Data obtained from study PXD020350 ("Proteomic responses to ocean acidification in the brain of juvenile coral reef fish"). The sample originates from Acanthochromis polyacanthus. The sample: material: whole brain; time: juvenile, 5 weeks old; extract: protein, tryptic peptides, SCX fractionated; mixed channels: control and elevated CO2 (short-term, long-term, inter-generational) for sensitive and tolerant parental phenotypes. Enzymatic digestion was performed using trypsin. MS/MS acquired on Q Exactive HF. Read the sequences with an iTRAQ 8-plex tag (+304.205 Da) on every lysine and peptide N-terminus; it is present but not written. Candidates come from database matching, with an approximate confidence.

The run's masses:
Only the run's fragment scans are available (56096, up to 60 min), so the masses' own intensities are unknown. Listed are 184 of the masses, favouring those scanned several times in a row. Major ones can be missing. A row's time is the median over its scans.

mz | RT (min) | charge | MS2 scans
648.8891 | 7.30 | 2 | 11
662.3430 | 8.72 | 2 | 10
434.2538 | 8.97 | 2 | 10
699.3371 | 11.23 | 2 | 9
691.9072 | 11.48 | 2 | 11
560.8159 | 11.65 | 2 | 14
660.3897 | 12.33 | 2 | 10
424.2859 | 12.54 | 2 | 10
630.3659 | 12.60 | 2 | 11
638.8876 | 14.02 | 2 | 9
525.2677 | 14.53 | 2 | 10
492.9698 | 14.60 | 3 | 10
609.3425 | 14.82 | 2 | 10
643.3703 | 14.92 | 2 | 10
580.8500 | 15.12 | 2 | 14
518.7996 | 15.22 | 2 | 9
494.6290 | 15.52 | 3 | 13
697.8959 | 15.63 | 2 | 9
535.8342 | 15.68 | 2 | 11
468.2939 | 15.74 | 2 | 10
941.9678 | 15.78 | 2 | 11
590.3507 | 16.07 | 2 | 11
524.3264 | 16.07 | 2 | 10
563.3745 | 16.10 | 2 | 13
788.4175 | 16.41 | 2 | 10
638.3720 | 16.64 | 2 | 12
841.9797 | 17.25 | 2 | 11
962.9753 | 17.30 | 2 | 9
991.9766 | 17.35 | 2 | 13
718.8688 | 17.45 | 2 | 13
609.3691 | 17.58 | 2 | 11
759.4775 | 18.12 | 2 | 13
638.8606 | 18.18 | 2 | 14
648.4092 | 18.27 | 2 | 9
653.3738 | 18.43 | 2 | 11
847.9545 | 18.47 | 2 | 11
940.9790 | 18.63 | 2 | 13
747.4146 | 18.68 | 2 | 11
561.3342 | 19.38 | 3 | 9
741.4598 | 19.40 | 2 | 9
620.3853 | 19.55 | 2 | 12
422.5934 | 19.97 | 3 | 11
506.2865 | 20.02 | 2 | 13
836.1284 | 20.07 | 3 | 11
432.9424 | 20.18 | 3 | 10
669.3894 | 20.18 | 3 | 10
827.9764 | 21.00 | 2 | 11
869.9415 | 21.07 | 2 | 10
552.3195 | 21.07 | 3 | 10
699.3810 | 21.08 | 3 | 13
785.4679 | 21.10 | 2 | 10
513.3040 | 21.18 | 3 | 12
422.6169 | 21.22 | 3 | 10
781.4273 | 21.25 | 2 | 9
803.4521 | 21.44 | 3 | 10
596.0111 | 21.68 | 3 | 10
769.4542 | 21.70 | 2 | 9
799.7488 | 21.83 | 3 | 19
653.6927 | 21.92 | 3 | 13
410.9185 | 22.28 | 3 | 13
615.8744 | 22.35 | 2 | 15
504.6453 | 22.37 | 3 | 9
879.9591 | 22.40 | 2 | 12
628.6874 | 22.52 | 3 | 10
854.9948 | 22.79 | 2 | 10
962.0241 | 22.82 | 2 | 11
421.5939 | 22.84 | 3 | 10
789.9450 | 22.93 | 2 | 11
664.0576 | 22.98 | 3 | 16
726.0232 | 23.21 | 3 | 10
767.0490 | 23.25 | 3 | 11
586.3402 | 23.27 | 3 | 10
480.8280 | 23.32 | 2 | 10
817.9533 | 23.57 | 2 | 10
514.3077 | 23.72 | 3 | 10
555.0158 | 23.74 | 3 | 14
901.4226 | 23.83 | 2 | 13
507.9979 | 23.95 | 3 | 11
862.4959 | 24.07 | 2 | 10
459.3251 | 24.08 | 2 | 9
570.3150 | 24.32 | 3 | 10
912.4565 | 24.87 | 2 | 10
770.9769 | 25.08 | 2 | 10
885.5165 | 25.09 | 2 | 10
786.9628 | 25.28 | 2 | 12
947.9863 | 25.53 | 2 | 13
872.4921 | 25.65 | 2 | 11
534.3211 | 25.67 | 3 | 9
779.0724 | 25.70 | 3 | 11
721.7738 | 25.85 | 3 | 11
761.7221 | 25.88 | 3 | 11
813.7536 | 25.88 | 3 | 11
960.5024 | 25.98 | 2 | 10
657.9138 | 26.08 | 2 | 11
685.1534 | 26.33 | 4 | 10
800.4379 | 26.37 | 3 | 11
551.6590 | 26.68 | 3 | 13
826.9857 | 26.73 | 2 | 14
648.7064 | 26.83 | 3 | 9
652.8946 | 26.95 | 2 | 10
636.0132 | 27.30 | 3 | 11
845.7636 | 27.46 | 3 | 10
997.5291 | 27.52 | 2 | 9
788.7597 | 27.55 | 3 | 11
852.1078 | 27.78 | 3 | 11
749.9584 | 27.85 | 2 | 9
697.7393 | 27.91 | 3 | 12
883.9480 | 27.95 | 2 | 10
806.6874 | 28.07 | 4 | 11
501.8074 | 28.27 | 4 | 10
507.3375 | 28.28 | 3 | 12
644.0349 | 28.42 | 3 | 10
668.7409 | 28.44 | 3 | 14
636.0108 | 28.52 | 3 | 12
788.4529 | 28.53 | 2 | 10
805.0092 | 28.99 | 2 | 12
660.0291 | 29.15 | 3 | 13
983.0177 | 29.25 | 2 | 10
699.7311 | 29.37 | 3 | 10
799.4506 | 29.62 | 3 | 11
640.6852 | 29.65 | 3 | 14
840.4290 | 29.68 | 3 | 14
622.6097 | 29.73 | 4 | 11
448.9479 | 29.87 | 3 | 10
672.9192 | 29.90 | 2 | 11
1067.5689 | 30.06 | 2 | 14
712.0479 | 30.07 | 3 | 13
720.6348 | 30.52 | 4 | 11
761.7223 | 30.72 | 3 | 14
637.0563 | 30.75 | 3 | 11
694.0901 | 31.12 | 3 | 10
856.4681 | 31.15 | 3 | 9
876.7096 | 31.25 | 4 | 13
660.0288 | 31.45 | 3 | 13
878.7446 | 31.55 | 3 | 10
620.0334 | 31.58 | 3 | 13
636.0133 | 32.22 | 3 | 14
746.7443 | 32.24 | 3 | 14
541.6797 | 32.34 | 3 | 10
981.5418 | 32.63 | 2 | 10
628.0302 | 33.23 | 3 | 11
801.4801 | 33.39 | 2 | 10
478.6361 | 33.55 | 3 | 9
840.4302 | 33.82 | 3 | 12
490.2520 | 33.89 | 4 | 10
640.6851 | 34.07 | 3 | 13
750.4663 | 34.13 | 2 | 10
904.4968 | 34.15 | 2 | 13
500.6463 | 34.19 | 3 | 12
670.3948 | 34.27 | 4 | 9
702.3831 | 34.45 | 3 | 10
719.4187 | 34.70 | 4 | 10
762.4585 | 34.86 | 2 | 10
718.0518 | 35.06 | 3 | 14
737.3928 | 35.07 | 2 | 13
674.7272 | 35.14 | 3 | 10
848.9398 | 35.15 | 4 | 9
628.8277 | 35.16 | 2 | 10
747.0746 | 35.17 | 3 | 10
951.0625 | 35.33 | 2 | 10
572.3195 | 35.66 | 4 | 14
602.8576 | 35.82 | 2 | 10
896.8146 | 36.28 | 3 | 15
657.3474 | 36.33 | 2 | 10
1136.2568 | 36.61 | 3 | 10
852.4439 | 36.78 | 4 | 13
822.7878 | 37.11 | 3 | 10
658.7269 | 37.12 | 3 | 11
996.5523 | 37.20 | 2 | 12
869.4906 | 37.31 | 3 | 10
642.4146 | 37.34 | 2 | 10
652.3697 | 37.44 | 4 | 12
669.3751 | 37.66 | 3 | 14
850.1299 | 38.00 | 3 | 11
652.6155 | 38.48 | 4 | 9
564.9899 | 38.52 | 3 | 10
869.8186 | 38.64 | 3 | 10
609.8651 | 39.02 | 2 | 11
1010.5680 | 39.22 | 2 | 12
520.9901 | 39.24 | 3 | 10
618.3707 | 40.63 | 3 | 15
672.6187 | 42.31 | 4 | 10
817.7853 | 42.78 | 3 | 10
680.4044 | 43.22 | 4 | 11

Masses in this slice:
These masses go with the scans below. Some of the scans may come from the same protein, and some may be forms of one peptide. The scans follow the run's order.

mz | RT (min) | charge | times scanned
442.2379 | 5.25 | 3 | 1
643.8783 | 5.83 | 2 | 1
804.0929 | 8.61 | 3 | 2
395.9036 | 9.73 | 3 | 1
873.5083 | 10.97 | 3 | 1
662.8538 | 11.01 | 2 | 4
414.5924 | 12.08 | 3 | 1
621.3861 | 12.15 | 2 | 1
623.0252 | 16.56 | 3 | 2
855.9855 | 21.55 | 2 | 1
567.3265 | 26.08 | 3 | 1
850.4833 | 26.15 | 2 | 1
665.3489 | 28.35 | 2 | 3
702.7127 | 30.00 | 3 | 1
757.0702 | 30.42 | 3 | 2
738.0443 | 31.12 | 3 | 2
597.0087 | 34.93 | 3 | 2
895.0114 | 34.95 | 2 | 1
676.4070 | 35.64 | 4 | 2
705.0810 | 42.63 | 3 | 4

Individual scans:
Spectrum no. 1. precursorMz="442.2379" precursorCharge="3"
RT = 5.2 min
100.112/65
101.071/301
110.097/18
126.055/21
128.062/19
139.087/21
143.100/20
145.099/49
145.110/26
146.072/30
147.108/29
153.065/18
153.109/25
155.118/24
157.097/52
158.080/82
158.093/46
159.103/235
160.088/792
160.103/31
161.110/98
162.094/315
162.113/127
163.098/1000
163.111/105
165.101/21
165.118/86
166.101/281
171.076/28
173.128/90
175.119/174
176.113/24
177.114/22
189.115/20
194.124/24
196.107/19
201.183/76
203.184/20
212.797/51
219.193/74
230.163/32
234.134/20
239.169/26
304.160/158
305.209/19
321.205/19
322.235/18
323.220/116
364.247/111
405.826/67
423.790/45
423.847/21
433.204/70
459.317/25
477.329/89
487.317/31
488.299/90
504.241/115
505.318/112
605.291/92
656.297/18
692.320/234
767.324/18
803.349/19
Annotation: {"Imm-Q": 101.07, "y1-NH3": 158.09, "y1": 175.12, "y2": 304.16, "a1": 364.25, "y3": 433.20, "a2": 477.33, "b2-H2O": 487.32, "y4": 504.24, "y5": 605.29, "y6": 692.32, "y7-NH3": 803.35}
Peptide matches:
  SLQSTAEER - 99%
From: Ribosomal protein L15 (A0A3Q1F737)

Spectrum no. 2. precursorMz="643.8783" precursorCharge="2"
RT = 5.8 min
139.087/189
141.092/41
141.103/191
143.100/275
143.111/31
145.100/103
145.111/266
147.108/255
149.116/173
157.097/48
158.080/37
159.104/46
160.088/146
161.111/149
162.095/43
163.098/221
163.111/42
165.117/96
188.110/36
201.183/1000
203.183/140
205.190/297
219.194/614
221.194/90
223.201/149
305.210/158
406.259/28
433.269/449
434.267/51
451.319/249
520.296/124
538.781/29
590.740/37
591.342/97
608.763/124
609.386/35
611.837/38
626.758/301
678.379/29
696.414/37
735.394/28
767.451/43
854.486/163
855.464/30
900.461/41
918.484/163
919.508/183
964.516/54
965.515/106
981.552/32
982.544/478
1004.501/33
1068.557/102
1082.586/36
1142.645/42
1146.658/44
Annotation: {"whole tag": 305.21, "b1": 433.27, "y1": 451.32, "b2": 520.30, "b3": 591.34, "y3": 609.39, "b4": 678.38, "y4": 696.41, "b5": 735.39, "y5": 767.45, "y6": 854.49}
Peptide matches:
  QSASGTK - 99%
From: 6-phosphofructokinase type C (A0A3Q1FRX1)

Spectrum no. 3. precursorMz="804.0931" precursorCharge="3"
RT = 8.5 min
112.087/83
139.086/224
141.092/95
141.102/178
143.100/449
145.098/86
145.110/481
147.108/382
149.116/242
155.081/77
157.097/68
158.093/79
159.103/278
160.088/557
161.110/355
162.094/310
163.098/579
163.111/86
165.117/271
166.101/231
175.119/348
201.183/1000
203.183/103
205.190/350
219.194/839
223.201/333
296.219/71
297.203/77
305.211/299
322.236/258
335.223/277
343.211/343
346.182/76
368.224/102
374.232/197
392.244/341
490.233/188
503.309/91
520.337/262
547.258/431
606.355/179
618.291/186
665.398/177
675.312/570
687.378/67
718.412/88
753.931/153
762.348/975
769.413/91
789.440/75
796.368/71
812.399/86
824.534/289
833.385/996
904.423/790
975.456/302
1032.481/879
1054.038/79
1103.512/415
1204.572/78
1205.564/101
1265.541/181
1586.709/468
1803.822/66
Annotation: {"Imm-R-NH3": 112.09, "int PG": 155.08, "y1-NH3": 158.09, "y1": 175.12, "whole tag": 305.21, "y4": 346.18, "b1": 392.24, "y6": 490.23, "y7": 547.26, "y8": 618.29, "y9": 675.31, "b10^2": 718.41, "b11^2": 753.93, "y10": 762.35, "b12^2": 789.44, "b2": 824.53, "y11": 833.39, "y12": 904.42, "y13": 975.46, "y14": 1032.48, "y15": 1103.51, "y16": 1204.57, "y21": 1586.71}
Peptide matches:
  SKPGGGNTAGAAASGAGGSGGGR - 99%
From: Ataxin 2 (A0A3Q1GHS1)

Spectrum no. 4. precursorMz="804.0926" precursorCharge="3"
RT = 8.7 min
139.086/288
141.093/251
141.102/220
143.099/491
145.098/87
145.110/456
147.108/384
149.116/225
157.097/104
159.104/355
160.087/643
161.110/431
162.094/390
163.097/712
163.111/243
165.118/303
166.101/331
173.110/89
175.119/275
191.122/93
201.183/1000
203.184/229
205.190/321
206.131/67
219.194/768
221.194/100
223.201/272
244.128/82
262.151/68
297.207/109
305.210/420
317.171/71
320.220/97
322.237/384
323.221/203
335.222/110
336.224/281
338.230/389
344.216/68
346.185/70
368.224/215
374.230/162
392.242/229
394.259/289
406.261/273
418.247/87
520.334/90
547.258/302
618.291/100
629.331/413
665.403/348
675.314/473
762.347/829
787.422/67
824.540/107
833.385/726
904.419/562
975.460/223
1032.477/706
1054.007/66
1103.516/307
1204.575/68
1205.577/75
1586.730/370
The same precursor as scan 3 and at about the same time. Recurring here: that scan's y10, y11, y12, y13, y14, y15, y16 and y21.
Annotation: {"y1": 175.12, "whole tag": 305.21, "y4": 346.19, "b1": 392.24, "y7": 547.26, "y8": 618.29, "y9": 675.31, "y10": 762.35, "b2": 824.54, "y11": 833.39, "y12": 904.42, "y13": 975.46, "y14": 1032.48, "y15": 1103.52, "y16": 1204.58, "y16 M+1": 1205.58, "y21": 1586.73}
Peptide matches:
  SKPGGGNTAGAAASGAGGSGGGR - 99%
From: Ataxin 2 (A0A3Q1GHS1)

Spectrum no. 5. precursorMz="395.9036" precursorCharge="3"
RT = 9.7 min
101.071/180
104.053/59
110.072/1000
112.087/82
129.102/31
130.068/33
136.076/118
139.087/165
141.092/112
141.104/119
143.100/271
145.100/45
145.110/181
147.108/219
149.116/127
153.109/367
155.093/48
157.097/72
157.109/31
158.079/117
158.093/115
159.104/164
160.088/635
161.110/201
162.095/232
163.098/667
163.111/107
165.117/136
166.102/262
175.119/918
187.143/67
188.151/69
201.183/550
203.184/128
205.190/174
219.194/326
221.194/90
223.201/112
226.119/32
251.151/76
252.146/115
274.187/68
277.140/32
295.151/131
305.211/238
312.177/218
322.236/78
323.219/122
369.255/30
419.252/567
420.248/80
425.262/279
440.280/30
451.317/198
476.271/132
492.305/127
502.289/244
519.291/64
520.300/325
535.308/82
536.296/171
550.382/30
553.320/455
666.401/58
Annotation: {"Imm-Q": 101.07, "Imm-H": 110.07, "Imm-R-NH3": 112.09, "y1-H2O": 157.11, "y1-NH3": 158.09, "y1": 175.12, "y2-NH3": 295.15, "whole tag": 305.21, "y2": 312.18, "b1": 419.25, "y3": 425.26, "a2": 492.31, "b2-H2O": 502.29, "b2": 520.30, "y4-H2O": 535.31, "y4-NH3": 536.30, "y4": 553.32, "y5": 666.40}
Peptide matches:
  NTLQLHR - 99%
From: Ribosomal protein L15 (A0A3Q1F737)

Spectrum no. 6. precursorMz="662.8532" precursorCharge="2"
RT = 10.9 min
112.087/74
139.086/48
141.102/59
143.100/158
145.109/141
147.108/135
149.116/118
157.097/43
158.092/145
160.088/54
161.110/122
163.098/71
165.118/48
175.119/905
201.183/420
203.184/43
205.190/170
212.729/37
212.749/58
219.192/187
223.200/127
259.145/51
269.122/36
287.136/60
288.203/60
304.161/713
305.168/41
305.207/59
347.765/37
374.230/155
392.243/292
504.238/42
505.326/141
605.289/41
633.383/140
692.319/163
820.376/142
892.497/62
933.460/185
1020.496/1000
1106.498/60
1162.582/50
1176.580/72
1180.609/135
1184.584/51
Same neutral mass as scan 1, at another charge, but 6 min later. The peaks in common include that scan's y1, y2, y4, y5 and y6.
Annotation: {"Imm-R-NH3": 112.09, "y1-NH3": 158.09, "y1": 175.12, "y2-NH3": 287.14, "y2": 304.16, "b1": 392.24, "y4": 504.24, "b2": 505.33, "y5": 605.29, "b3": 633.38, "y6": 692.32, "y7": 820.38, "b6": 892.50, "y8": 933.46}
Peptide matches:
  SLQSTAEER - 99%
From: Ribosomal protein L15 (A0A3Q1F737)

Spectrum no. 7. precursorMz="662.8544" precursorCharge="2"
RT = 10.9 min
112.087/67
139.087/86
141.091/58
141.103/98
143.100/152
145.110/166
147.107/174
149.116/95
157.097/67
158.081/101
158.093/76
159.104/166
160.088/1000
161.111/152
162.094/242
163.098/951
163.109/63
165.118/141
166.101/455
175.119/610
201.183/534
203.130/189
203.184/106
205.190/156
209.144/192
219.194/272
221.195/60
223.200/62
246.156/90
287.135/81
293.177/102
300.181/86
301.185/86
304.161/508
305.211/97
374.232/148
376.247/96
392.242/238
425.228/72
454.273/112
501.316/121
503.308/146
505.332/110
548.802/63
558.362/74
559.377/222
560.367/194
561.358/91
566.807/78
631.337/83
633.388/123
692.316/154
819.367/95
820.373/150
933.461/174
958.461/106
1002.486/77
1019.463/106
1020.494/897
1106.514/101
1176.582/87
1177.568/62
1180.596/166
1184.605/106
The same neutral mass as scan 1, at another charge, but 6 min later. Recurring here: scan 1's y1, y2 and y6.
Annotation: {"Imm-R-NH3": 112.09, "y1-NH3": 158.09, "y1": 175.12, "y2-NH3": 287.14, "y2": 304.16, "whole tag": 305.21, "b1": 392.24, "b2": 505.33, "b3": 633.39, "y6": 692.32, "y7": 820.37, "y8": 933.46}
Peptide matches:
  SLQSTAEER - 99%
From: Ribosomal protein L15 (A0A3Q1F737)

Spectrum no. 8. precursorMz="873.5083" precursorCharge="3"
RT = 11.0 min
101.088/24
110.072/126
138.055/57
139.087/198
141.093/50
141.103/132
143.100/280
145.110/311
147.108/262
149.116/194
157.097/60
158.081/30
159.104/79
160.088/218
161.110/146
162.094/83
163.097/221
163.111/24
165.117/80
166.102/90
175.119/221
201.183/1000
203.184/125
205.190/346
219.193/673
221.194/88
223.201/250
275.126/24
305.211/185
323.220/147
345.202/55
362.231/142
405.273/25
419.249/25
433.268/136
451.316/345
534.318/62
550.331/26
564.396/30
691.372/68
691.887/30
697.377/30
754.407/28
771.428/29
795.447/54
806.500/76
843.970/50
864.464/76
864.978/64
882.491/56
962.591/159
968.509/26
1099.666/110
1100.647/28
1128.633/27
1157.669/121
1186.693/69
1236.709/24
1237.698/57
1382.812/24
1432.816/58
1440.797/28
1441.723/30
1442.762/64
Annotation: {"Imm-H": 110.07, "whole tag": 305.21, "b1": 362.23, "a2": 405.27, "b2": 433.27, "y1": 451.32, "b3": 534.32, "y7^2": 550.33, "y2": 564.40, "b4": 697.38, "b5": 754.41, "y4": 806.50, "y6": 962.59, "y7": 1099.67, "b6": 1186.69, "y8": 1236.71, "b8": 1382.81, "y10": 1432.82}
Peptide matches:
  GATYGKPVHHGVNQIK - 90%
From: Ribosomal protein L15 (A0A3Q1F737)

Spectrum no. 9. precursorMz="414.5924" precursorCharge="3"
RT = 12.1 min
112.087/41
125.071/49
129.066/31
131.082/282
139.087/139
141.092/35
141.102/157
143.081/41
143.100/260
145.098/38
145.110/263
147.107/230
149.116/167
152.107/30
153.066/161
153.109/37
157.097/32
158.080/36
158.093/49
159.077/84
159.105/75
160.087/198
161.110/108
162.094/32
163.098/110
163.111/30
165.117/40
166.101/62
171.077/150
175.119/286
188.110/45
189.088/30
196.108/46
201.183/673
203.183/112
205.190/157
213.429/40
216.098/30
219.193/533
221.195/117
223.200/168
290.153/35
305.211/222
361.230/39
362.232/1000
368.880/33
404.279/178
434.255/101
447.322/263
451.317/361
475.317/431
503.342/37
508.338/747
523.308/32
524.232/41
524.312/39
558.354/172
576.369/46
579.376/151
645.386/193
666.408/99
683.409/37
Annotation: {"int SAG": 216.10, "whole tag": 305.21, "b1": 362.23, "a2": 447.32, "y1": 451.32, "b2": 475.32, "y2": 508.34, "b3-H2O": 558.35, "b3": 576.37, "y3": 579.38, "b4-H2O": 645.39, "y4": 666.41}
Peptide matches:
  GLTSAGK - 99%
From: Ribosomal protein L15 (A0A3Q1F737)

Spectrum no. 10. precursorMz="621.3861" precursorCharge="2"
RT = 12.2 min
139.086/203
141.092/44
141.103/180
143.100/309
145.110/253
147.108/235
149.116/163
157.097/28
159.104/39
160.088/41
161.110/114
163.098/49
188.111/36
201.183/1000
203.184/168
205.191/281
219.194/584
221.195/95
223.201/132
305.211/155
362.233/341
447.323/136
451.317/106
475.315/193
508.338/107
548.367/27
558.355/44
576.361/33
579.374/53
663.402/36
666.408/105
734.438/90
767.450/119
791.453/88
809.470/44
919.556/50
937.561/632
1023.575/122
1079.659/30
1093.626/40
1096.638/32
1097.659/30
Same neutral mass as scan 9, in a different charge state and at about the same time. The peaks in common include that scan's b1, b2, b3, y1, y2, y3 and y4.
Annotation: {"whole tag": 305.21, "b1": 362.23, "a2": 447.32, "y1": 451.32, "b2": 475.32, "y2": 508.34, "a3": 548.37, "b3-H2O": 558.36, "b3": 576.36, "y3": 579.37, "b4": 663.40, "y4": 666.41, "b5": 734.44, "y5": 767.45, "b6": 791.45}
Peptide matches:
  GLTSAGK - 99%
From: Ribosomal protein L15 (A0A3Q1F737)

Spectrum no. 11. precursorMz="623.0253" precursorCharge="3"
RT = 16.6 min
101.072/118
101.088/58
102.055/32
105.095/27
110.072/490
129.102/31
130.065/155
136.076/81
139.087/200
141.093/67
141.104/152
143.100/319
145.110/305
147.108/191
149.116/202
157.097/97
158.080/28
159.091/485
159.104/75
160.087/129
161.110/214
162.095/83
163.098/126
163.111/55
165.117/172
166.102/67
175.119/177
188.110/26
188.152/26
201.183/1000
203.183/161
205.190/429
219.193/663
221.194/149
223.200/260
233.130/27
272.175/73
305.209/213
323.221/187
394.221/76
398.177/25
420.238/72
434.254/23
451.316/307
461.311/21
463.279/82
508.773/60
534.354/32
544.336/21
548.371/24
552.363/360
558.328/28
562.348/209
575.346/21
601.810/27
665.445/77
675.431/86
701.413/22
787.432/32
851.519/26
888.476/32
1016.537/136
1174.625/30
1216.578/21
Annotation: {"Imm-Q": 101.07, "Imm-W": 159.09, "whole tag": 305.21, "b4^2": 394.22, "y1": 451.32, "b1": 461.31, "b6^2": 508.77, "y2-H2O": 534.35, "y2": 552.36, "b2-NH3": 558.33, "b7^2": 601.81, "y3": 665.45, "b4": 787.43, "y4": 851.52, "b5": 888.48, "b6": 1016.54}
Peptide matches:
  RNPDTQWITK - 99%
From: Ribosomal protein L15 (A0A3Q1F737)

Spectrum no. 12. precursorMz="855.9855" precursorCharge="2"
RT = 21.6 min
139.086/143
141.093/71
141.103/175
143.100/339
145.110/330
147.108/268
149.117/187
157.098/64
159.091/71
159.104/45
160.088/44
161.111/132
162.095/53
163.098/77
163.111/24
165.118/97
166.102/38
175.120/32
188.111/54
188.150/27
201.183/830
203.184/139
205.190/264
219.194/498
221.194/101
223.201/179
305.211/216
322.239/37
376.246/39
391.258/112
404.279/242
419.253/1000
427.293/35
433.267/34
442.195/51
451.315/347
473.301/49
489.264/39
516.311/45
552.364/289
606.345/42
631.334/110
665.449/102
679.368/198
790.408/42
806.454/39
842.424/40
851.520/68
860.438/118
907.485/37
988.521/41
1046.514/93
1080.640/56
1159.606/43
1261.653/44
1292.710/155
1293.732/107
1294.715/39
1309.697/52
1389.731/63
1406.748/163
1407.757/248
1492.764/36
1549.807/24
Compared with scan 11, this peptide measures about 156.10 Da lighter. The peaks in common include that scan's y1, y2, y3 and y4. Shifted by that mass: scan 11's b4 to 631.33 (b3 here), b6 to 860.44 (b5 here).
Annotation: {"Imm-W": 159.09, "whole tag": 305.21, "a1": 391.26, "b1": 419.25, "int PDTQ": 442.20, "y1": 451.32, "b2": 516.31, "y2": 552.36, "b3": 631.33, "y3": 665.45, "b5-H2O": 842.42, "y4": 851.52, "b5": 860.44, "b6": 1046.51, "y6": 1080.64, "b7": 1159.61, "y8": 1292.71}
Peptide matches:
  NPDTQWITK - 99%
From: Ribosomal protein L15 (A0A3Q1F737)

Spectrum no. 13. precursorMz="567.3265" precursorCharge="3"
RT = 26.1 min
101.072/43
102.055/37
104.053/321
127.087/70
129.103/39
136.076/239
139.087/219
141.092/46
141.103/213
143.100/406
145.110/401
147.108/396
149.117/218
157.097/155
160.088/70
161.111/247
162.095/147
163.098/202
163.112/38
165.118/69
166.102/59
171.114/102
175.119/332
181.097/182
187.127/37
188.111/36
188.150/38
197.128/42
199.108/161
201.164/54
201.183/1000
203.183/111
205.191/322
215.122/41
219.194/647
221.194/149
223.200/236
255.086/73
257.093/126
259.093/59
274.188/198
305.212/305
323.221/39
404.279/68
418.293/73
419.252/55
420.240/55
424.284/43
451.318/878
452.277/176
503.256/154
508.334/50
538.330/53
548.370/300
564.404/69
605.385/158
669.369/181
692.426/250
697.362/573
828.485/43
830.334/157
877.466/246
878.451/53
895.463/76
Annotation: {"Imm-M": 104.05, "whole tag": 305.21, "a1": 424.28, "y1": 451.32, "b1": 452.28, "a2": 538.33, "y2": 548.37, "y3": 605.39, "a3": 669.37, "y4": 692.43, "b3": 697.36, "b5": 895.46}
Peptide matches:
  FNMPTISGPK - 99%
From: Neuroblast differentiation-associated protein AHNAK-like (A0A3Q1FYA7)

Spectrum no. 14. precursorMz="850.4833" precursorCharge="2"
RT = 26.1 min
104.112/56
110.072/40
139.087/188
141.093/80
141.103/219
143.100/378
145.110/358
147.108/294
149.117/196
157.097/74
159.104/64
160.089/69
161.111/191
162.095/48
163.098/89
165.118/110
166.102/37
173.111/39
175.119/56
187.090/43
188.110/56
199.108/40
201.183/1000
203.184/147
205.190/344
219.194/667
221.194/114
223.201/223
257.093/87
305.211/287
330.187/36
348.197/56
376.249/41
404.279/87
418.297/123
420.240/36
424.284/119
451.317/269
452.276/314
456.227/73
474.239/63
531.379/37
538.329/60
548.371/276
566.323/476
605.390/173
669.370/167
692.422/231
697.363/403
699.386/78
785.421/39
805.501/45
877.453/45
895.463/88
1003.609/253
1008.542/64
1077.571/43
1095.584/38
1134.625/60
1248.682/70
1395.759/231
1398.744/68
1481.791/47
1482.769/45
The same neutral mass as scan 13, at another charge and at about the same time. Shared peaks include scan 13's b1, b3, b5, y1, y2, y3 and y4.
Annotation: {"whole tag": 305.21, "a1": 424.28, "y1": 451.32, "b1": 452.28, "a2": 538.33, "y2": 548.37, "b2": 566.32, "y3": 605.39, "a3": 669.37, "y4": 692.42, "b3": 697.36, "y5": 805.50, "b5-H2O": 877.45, "b5": 895.46, "y7": 1003.61, "b6": 1008.54, "b7-H2O": 1077.57, "b7": 1095.58, "y9": 1248.68}
Peptide matches:
  FNMPTISGPK - 99%
From: Neuroblast differentiation-associated protein AHNAK-like (A0A3Q1FYA7)

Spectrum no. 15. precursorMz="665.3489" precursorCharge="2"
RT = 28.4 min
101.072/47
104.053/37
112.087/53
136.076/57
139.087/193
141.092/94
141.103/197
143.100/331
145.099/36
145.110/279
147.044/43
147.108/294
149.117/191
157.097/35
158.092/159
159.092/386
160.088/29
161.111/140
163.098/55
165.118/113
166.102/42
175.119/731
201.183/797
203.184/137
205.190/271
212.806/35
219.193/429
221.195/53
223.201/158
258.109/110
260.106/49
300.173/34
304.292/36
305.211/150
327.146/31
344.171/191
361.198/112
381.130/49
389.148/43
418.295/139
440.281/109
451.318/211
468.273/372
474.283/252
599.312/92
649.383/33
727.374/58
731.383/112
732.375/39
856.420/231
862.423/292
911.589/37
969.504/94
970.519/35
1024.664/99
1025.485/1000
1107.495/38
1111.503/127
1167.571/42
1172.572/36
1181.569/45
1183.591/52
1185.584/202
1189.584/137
Annotation: {"Imm-Q": 101.07, "Imm-M": 104.05, "Imm-R-NH3": 112.09, "Imm-Y": 136.08, "y1-NH3": 158.09, "Imm-W": 159.09, "y1": 175.12, "whole tag": 305.21, "y2-NH3": 344.17, "y2": 361.20, "int MQE": 389.15, "a1": 440.28, "b1": 468.27, "y3": 474.28, "b2": 599.31, "b3": 727.37, "y5": 731.38, "b4": 856.42, "y6": 862.42, "b5": 969.50}
Peptide matches:
  YMQELWR - 99%
From: Ribosomal protein L15 (A0A3Q1F737)

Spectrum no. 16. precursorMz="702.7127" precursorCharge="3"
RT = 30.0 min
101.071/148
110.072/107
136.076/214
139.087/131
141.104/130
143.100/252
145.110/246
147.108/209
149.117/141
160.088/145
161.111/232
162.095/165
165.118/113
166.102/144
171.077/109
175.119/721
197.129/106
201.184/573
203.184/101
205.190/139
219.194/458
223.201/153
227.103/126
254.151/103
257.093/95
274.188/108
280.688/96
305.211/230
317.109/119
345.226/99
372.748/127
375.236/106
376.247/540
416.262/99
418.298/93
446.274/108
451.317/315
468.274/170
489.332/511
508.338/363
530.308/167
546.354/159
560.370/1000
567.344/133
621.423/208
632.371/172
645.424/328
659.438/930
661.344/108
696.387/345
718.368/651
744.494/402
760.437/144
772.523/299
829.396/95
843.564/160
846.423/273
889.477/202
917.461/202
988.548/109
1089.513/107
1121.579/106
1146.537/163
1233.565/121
Annotation: {"Imm-Q": 101.07, "y1": 175.12, "y2": 274.19, "whole tag": 305.21, "int SGGD": 317.11, "y3": 345.23, "b1": 376.25, "y4": 416.26, "b2": 489.33, "y5": 530.31, "b3": 560.37, "b4": 659.44, "y6": 661.34, "y7": 718.37, "b5": 772.52, "y8-NH3": 829.40, "y8": 846.42, "y9": 917.46, "y11": 1089.51, "y12": 1146.54, "y13": 1233.57}
Peptide matches:
  AIAVLTSGGDAQGMNAAVR - 99%
From: 6-phosphofructokinase type C (A0A3Q1FRX1)
Probably co-isolated: AIGVVVATAGNTEIGK [z=3] - y1 451.32, y2 508.34, b3 546.35, y3 621.42, b4 645.42, b5 744.49, b6 843.56

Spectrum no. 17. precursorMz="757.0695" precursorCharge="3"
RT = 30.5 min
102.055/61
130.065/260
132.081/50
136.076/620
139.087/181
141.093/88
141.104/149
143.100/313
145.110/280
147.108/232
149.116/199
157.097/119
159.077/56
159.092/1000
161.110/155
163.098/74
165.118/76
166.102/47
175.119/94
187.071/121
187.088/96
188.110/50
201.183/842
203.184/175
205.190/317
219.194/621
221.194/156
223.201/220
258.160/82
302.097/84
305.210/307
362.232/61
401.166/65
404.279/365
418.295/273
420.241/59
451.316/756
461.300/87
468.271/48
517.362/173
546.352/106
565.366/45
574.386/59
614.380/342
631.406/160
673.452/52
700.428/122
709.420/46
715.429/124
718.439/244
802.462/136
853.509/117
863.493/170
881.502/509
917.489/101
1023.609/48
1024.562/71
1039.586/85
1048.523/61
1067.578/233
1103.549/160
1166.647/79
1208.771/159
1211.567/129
Annotation: {"Imm-E": 102.06, "Imm-Y": 136.08, "int VG": 157.10, "int GE-CO": 159.08, "Imm-W": 159.09, "int GE": 187.07, "int GED": 302.10, "whole tag": 305.21, "int VGED": 401.17, "b1": 404.28, "y1": 451.32, "b2": 517.36, "y2": 614.38, "b3": 631.41, "b4-H2O": 700.43, "y3": 715.43, "b4": 718.44, "y4": 802.46, "a5": 853.51, "b5-H2O": 863.49, "b5": 881.50, "y5": 917.49, "a6": 1039.59, "b6": 1067.58, "y7": 1103.55, "b7": 1166.65}
Peptide matches:
  VLNSYWVGEDSTYK - 99%
From: Ribosomal protein L15 (A0A3Q1F737)

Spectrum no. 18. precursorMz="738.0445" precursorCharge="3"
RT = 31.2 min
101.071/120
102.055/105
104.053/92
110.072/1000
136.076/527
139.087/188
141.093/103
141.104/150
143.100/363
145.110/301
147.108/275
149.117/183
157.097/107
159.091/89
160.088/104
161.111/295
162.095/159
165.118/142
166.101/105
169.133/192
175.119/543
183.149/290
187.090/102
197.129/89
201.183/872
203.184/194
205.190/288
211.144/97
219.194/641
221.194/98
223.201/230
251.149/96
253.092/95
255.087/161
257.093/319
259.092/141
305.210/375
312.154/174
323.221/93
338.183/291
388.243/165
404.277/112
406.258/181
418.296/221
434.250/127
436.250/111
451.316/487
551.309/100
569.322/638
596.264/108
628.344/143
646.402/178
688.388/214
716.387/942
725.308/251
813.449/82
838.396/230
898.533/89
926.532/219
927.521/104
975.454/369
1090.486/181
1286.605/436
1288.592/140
Annotation: {"Imm-E": 102.06, "Imm-H": 110.07, "Imm-Y": 136.08, "int PV-CO": 169.13, "y1": 175.12, "int PI-CO": 183.15, "int PV": 197.13, "int PI": 211.14, "int HL": 251.15, "int DH": 253.09, "int EE": 259.09, "whole tag": 305.21, "int PVD": 312.15, "y2": 338.18, "b1": 406.26, "b2-H2O": 551.31, "b2": 569.32, "y4": 596.26, "a3": 688.39, "b3": 716.39, "y5": 725.31, "b4": 813.45, "y6": 838.40, "a5": 898.53, "b5": 926.53, "y7": 975.45, "y8": 1090.49, "y10": 1286.61}
Peptide matches:
  TYFPIPVDHLEEEYR - 99%
From: Receptor-type tyrosine-protein phosphatase (A0A3Q1G4Q8)

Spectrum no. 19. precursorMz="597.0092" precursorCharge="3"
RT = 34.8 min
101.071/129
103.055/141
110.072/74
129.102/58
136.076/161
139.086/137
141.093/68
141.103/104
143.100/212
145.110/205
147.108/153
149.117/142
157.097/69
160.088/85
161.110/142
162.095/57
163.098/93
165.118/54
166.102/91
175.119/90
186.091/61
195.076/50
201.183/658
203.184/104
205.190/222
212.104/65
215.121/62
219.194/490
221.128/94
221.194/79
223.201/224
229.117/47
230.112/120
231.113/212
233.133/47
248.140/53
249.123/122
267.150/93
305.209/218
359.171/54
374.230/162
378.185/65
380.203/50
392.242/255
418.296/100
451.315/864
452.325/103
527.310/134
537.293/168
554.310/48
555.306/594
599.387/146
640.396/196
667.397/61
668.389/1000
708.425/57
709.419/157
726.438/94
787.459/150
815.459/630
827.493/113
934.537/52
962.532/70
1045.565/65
Annotation: {"Imm-Q": 101.07, "Imm-Y": 136.08, "int TQ-H2O": 212.10, "int FT-CO": 221.13, "int TQ": 230.11, "int FT-H2O": 231.11, "int FT": 249.12, "whole tag": 305.21, "b1": 392.24, "y1": 451.32, "a2": 527.31, "b2-H2O": 537.29, "b2": 555.31, "a3": 640.40, "b3": 668.39, "y3-NH3": 709.42, "y3": 726.44, "a4": 787.46, "b4": 815.46, "y4": 827.49, "b5": 962.53, "b6-H2O": 1045.57}
Peptide matches:
  SYLFFTQFK - 99%
From: Myeloid-derived growth factor (A0A3Q1GVG3)

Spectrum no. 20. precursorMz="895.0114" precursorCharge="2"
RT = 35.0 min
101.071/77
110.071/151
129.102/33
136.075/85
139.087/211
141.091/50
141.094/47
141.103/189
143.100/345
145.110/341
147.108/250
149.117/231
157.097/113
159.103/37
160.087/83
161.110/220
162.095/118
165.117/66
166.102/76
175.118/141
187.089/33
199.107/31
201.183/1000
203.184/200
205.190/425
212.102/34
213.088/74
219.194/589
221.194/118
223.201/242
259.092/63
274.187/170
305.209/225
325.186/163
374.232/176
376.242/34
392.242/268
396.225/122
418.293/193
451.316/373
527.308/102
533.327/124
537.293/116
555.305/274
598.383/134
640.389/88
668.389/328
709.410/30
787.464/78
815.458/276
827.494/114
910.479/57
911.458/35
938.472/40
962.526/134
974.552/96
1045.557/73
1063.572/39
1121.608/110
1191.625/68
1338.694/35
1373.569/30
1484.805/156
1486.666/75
The same neutral mass as scan 19, at another charge and at about the same time. Shared peaks include scan 19's b1, b2, b3, b4, b5, y1 and y4.
Annotation: {"Imm-Q": 101.07, "Imm-Y": 136.08, "whole tag": 305.21, "b1": 392.24, "y1": 451.32, "a2": 527.31, "b2-H2O": 537.29, "b2": 555.31, "y2": 598.38, "a3": 640.39, "b3": 668.39, "y3-NH3": 709.41, "a4": 787.46, "b4": 815.46, "y4": 827.49, "b5": 962.53, "y5": 974.55, "b6-H2O": 1045.56, "b6": 1063.57, "b7": 1191.63, "b8": 1338.69}
Peptide matches:
  SYLFFTQFK - 99%
From: Myeloid-derived growth factor (A0A3Q1GVG3)

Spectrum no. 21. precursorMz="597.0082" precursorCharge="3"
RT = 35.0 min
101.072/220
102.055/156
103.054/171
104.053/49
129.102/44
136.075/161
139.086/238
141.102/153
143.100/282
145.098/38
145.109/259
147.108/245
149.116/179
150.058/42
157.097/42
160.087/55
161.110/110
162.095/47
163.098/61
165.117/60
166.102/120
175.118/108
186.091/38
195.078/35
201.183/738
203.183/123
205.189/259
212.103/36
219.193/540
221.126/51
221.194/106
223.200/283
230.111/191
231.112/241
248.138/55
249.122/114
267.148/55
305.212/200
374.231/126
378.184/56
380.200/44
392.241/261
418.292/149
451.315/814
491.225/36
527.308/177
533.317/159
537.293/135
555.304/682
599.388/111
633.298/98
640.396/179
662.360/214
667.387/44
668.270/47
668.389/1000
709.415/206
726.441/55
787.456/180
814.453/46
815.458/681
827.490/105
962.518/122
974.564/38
The same precursor as scan 19 and at about the same time. The peaks in common include scan 19's b1, b2, b3, b4, b5, y1, y3 and y4.
Annotation: {"Imm-Q": 101.07, "Imm-Y": 136.08, "whole tag": 305.21, "b1": 392.24, "y1": 451.32, "a2": 527.31, "b2-H2O": 537.29, "b2": 555.30, "a3": 640.40, "b3": 668.39, "y3-NH3": 709.42, "y3": 726.44, "a4": 787.46, "b4": 815.46, "y4": 827.49, "b5": 962.52, "y5": 974.56}
Peptide matches:
  SYLFFTQFK - 99%
From: Myeloid-derived growth factor (A0A3Q1GVG3)

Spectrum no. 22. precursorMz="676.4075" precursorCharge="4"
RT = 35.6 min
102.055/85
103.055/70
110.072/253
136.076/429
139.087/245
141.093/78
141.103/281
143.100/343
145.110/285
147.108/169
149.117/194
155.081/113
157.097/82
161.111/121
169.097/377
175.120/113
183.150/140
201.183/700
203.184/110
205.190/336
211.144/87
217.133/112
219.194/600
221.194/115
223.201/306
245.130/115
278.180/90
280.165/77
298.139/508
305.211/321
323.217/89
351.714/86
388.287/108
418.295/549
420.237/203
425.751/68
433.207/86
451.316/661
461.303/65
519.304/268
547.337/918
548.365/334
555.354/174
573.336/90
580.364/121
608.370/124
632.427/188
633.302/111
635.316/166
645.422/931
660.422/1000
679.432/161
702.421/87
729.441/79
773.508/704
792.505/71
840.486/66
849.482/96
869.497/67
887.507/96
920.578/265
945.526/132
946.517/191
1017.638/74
Annotation: no ion series assigned
Peptide matches: not identified

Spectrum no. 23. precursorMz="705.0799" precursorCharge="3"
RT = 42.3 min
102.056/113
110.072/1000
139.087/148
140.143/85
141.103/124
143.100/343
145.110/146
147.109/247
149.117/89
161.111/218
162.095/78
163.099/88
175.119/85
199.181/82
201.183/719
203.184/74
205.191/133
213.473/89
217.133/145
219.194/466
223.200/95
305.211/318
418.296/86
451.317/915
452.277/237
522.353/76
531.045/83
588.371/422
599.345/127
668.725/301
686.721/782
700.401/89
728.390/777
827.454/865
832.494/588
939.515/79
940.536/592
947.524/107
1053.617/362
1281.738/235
Annotation: {"Imm-E": 102.06, "Imm-H": 110.07, "whole tag": 305.21, "y1": 451.32, "b1": 452.28, "y2": 588.37, "b2": 599.35, "a3": 700.40, "b3": 728.39, "b4": 827.45, "y4": 832.49, "b5": 940.54, "y5": 947.52, "b6": 1053.62, "b8": 1281.74}
Peptide matches:
  FFEVILIDPFHK - 99%
From: Ribosomal protein L15 (A0A3Q1F737)

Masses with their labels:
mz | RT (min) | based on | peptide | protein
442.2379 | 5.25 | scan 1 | SLQSTAEER | Ribosomal protein L15 (A0A3Q1F737)
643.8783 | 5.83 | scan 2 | QSASGTK | 6-phosphofructokinase type C (A0A3Q1FRX1)
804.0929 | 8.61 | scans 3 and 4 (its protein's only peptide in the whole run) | SKPGGGNTAGAAASGAGGSGGGR | Ataxin 2 (A0A3Q1GHS1) (rests on one peptide)
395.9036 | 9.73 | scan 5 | NTLQLHR | Ribosomal protein L15 (A0A3Q1F737)
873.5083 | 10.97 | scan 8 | GATYGKPVHHGVNQIK | Ribosomal protein L15 (A0A3Q1F737)
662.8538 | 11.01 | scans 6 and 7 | SLQSTAEER | Ribosomal protein L15 (A0A3Q1F737)
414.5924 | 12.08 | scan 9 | GLTSAGK | Ribosomal protein L15 (A0A3Q1F737)
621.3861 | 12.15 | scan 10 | GLTSAGK | Ribosomal protein L15 (A0A3Q1F737)
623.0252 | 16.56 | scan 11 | RNPDTQWITK | Ribosomal protein L15 (A0A3Q1F737)
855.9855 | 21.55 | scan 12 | NPDTQWITK | Ribosomal protein L15 (A0A3Q1F737)
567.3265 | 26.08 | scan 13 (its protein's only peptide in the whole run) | FNMPTISGPK | Neuroblast differentiation-associated protein AHNAK-like (A0A3Q1FYA7) (rests on one peptide)
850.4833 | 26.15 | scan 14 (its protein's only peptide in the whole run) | FNMPTISGPK | Neuroblast differentiation-associated protein AHNAK-like (A0A3Q1FYA7) (rests on one peptide)
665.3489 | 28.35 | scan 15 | YMQELWR | Ribosomal protein L15 (A0A3Q1F737)
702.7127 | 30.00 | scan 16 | AIAVLTSGGDAQGMNAAVR | 6-phosphofructokinase type C (A0A3Q1FRX1)
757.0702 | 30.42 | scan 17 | VLNSYWVGEDSTYK | Ribosomal protein L15 (A0A3Q1F737)
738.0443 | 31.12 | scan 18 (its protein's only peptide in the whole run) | TYFPIPVDHLEEEYR | Receptor-type tyrosine-protein phosphatase (A0A3Q1G4Q8) (rests on one peptide)
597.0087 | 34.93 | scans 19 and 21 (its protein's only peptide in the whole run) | SYLFFTQFK | Myeloid-derived growth factor (A0A3Q1GVG3) (rests on one peptide)
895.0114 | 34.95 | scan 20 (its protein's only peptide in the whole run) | SYLFFTQFK | Myeloid-derived growth factor (A0A3Q1GVG3) (rests on one peptide)
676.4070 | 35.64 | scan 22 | not assigned | -
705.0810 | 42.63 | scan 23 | FFEVILIDPFHK | Ribosomal protein L15 (A0A3Q1F737)

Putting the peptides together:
- Scans 1, 5, 6, 7, 8, 9, 10, 11, 12, 15, 17 and 23: 9 peptides of Ribosomal protein L15 (A0A3Q1F737). These scans cover residues 6-12, 78-93, 97-105, 115-140, 144-153, 163-169 and 196-202 of its 204 residues.
- Scans 2 and 16: 2 peptides of 6-phosphofructokinase type C (A0A3Q1FRX1). These scans cover residues 20-38 and 562-568 of its 719 residues.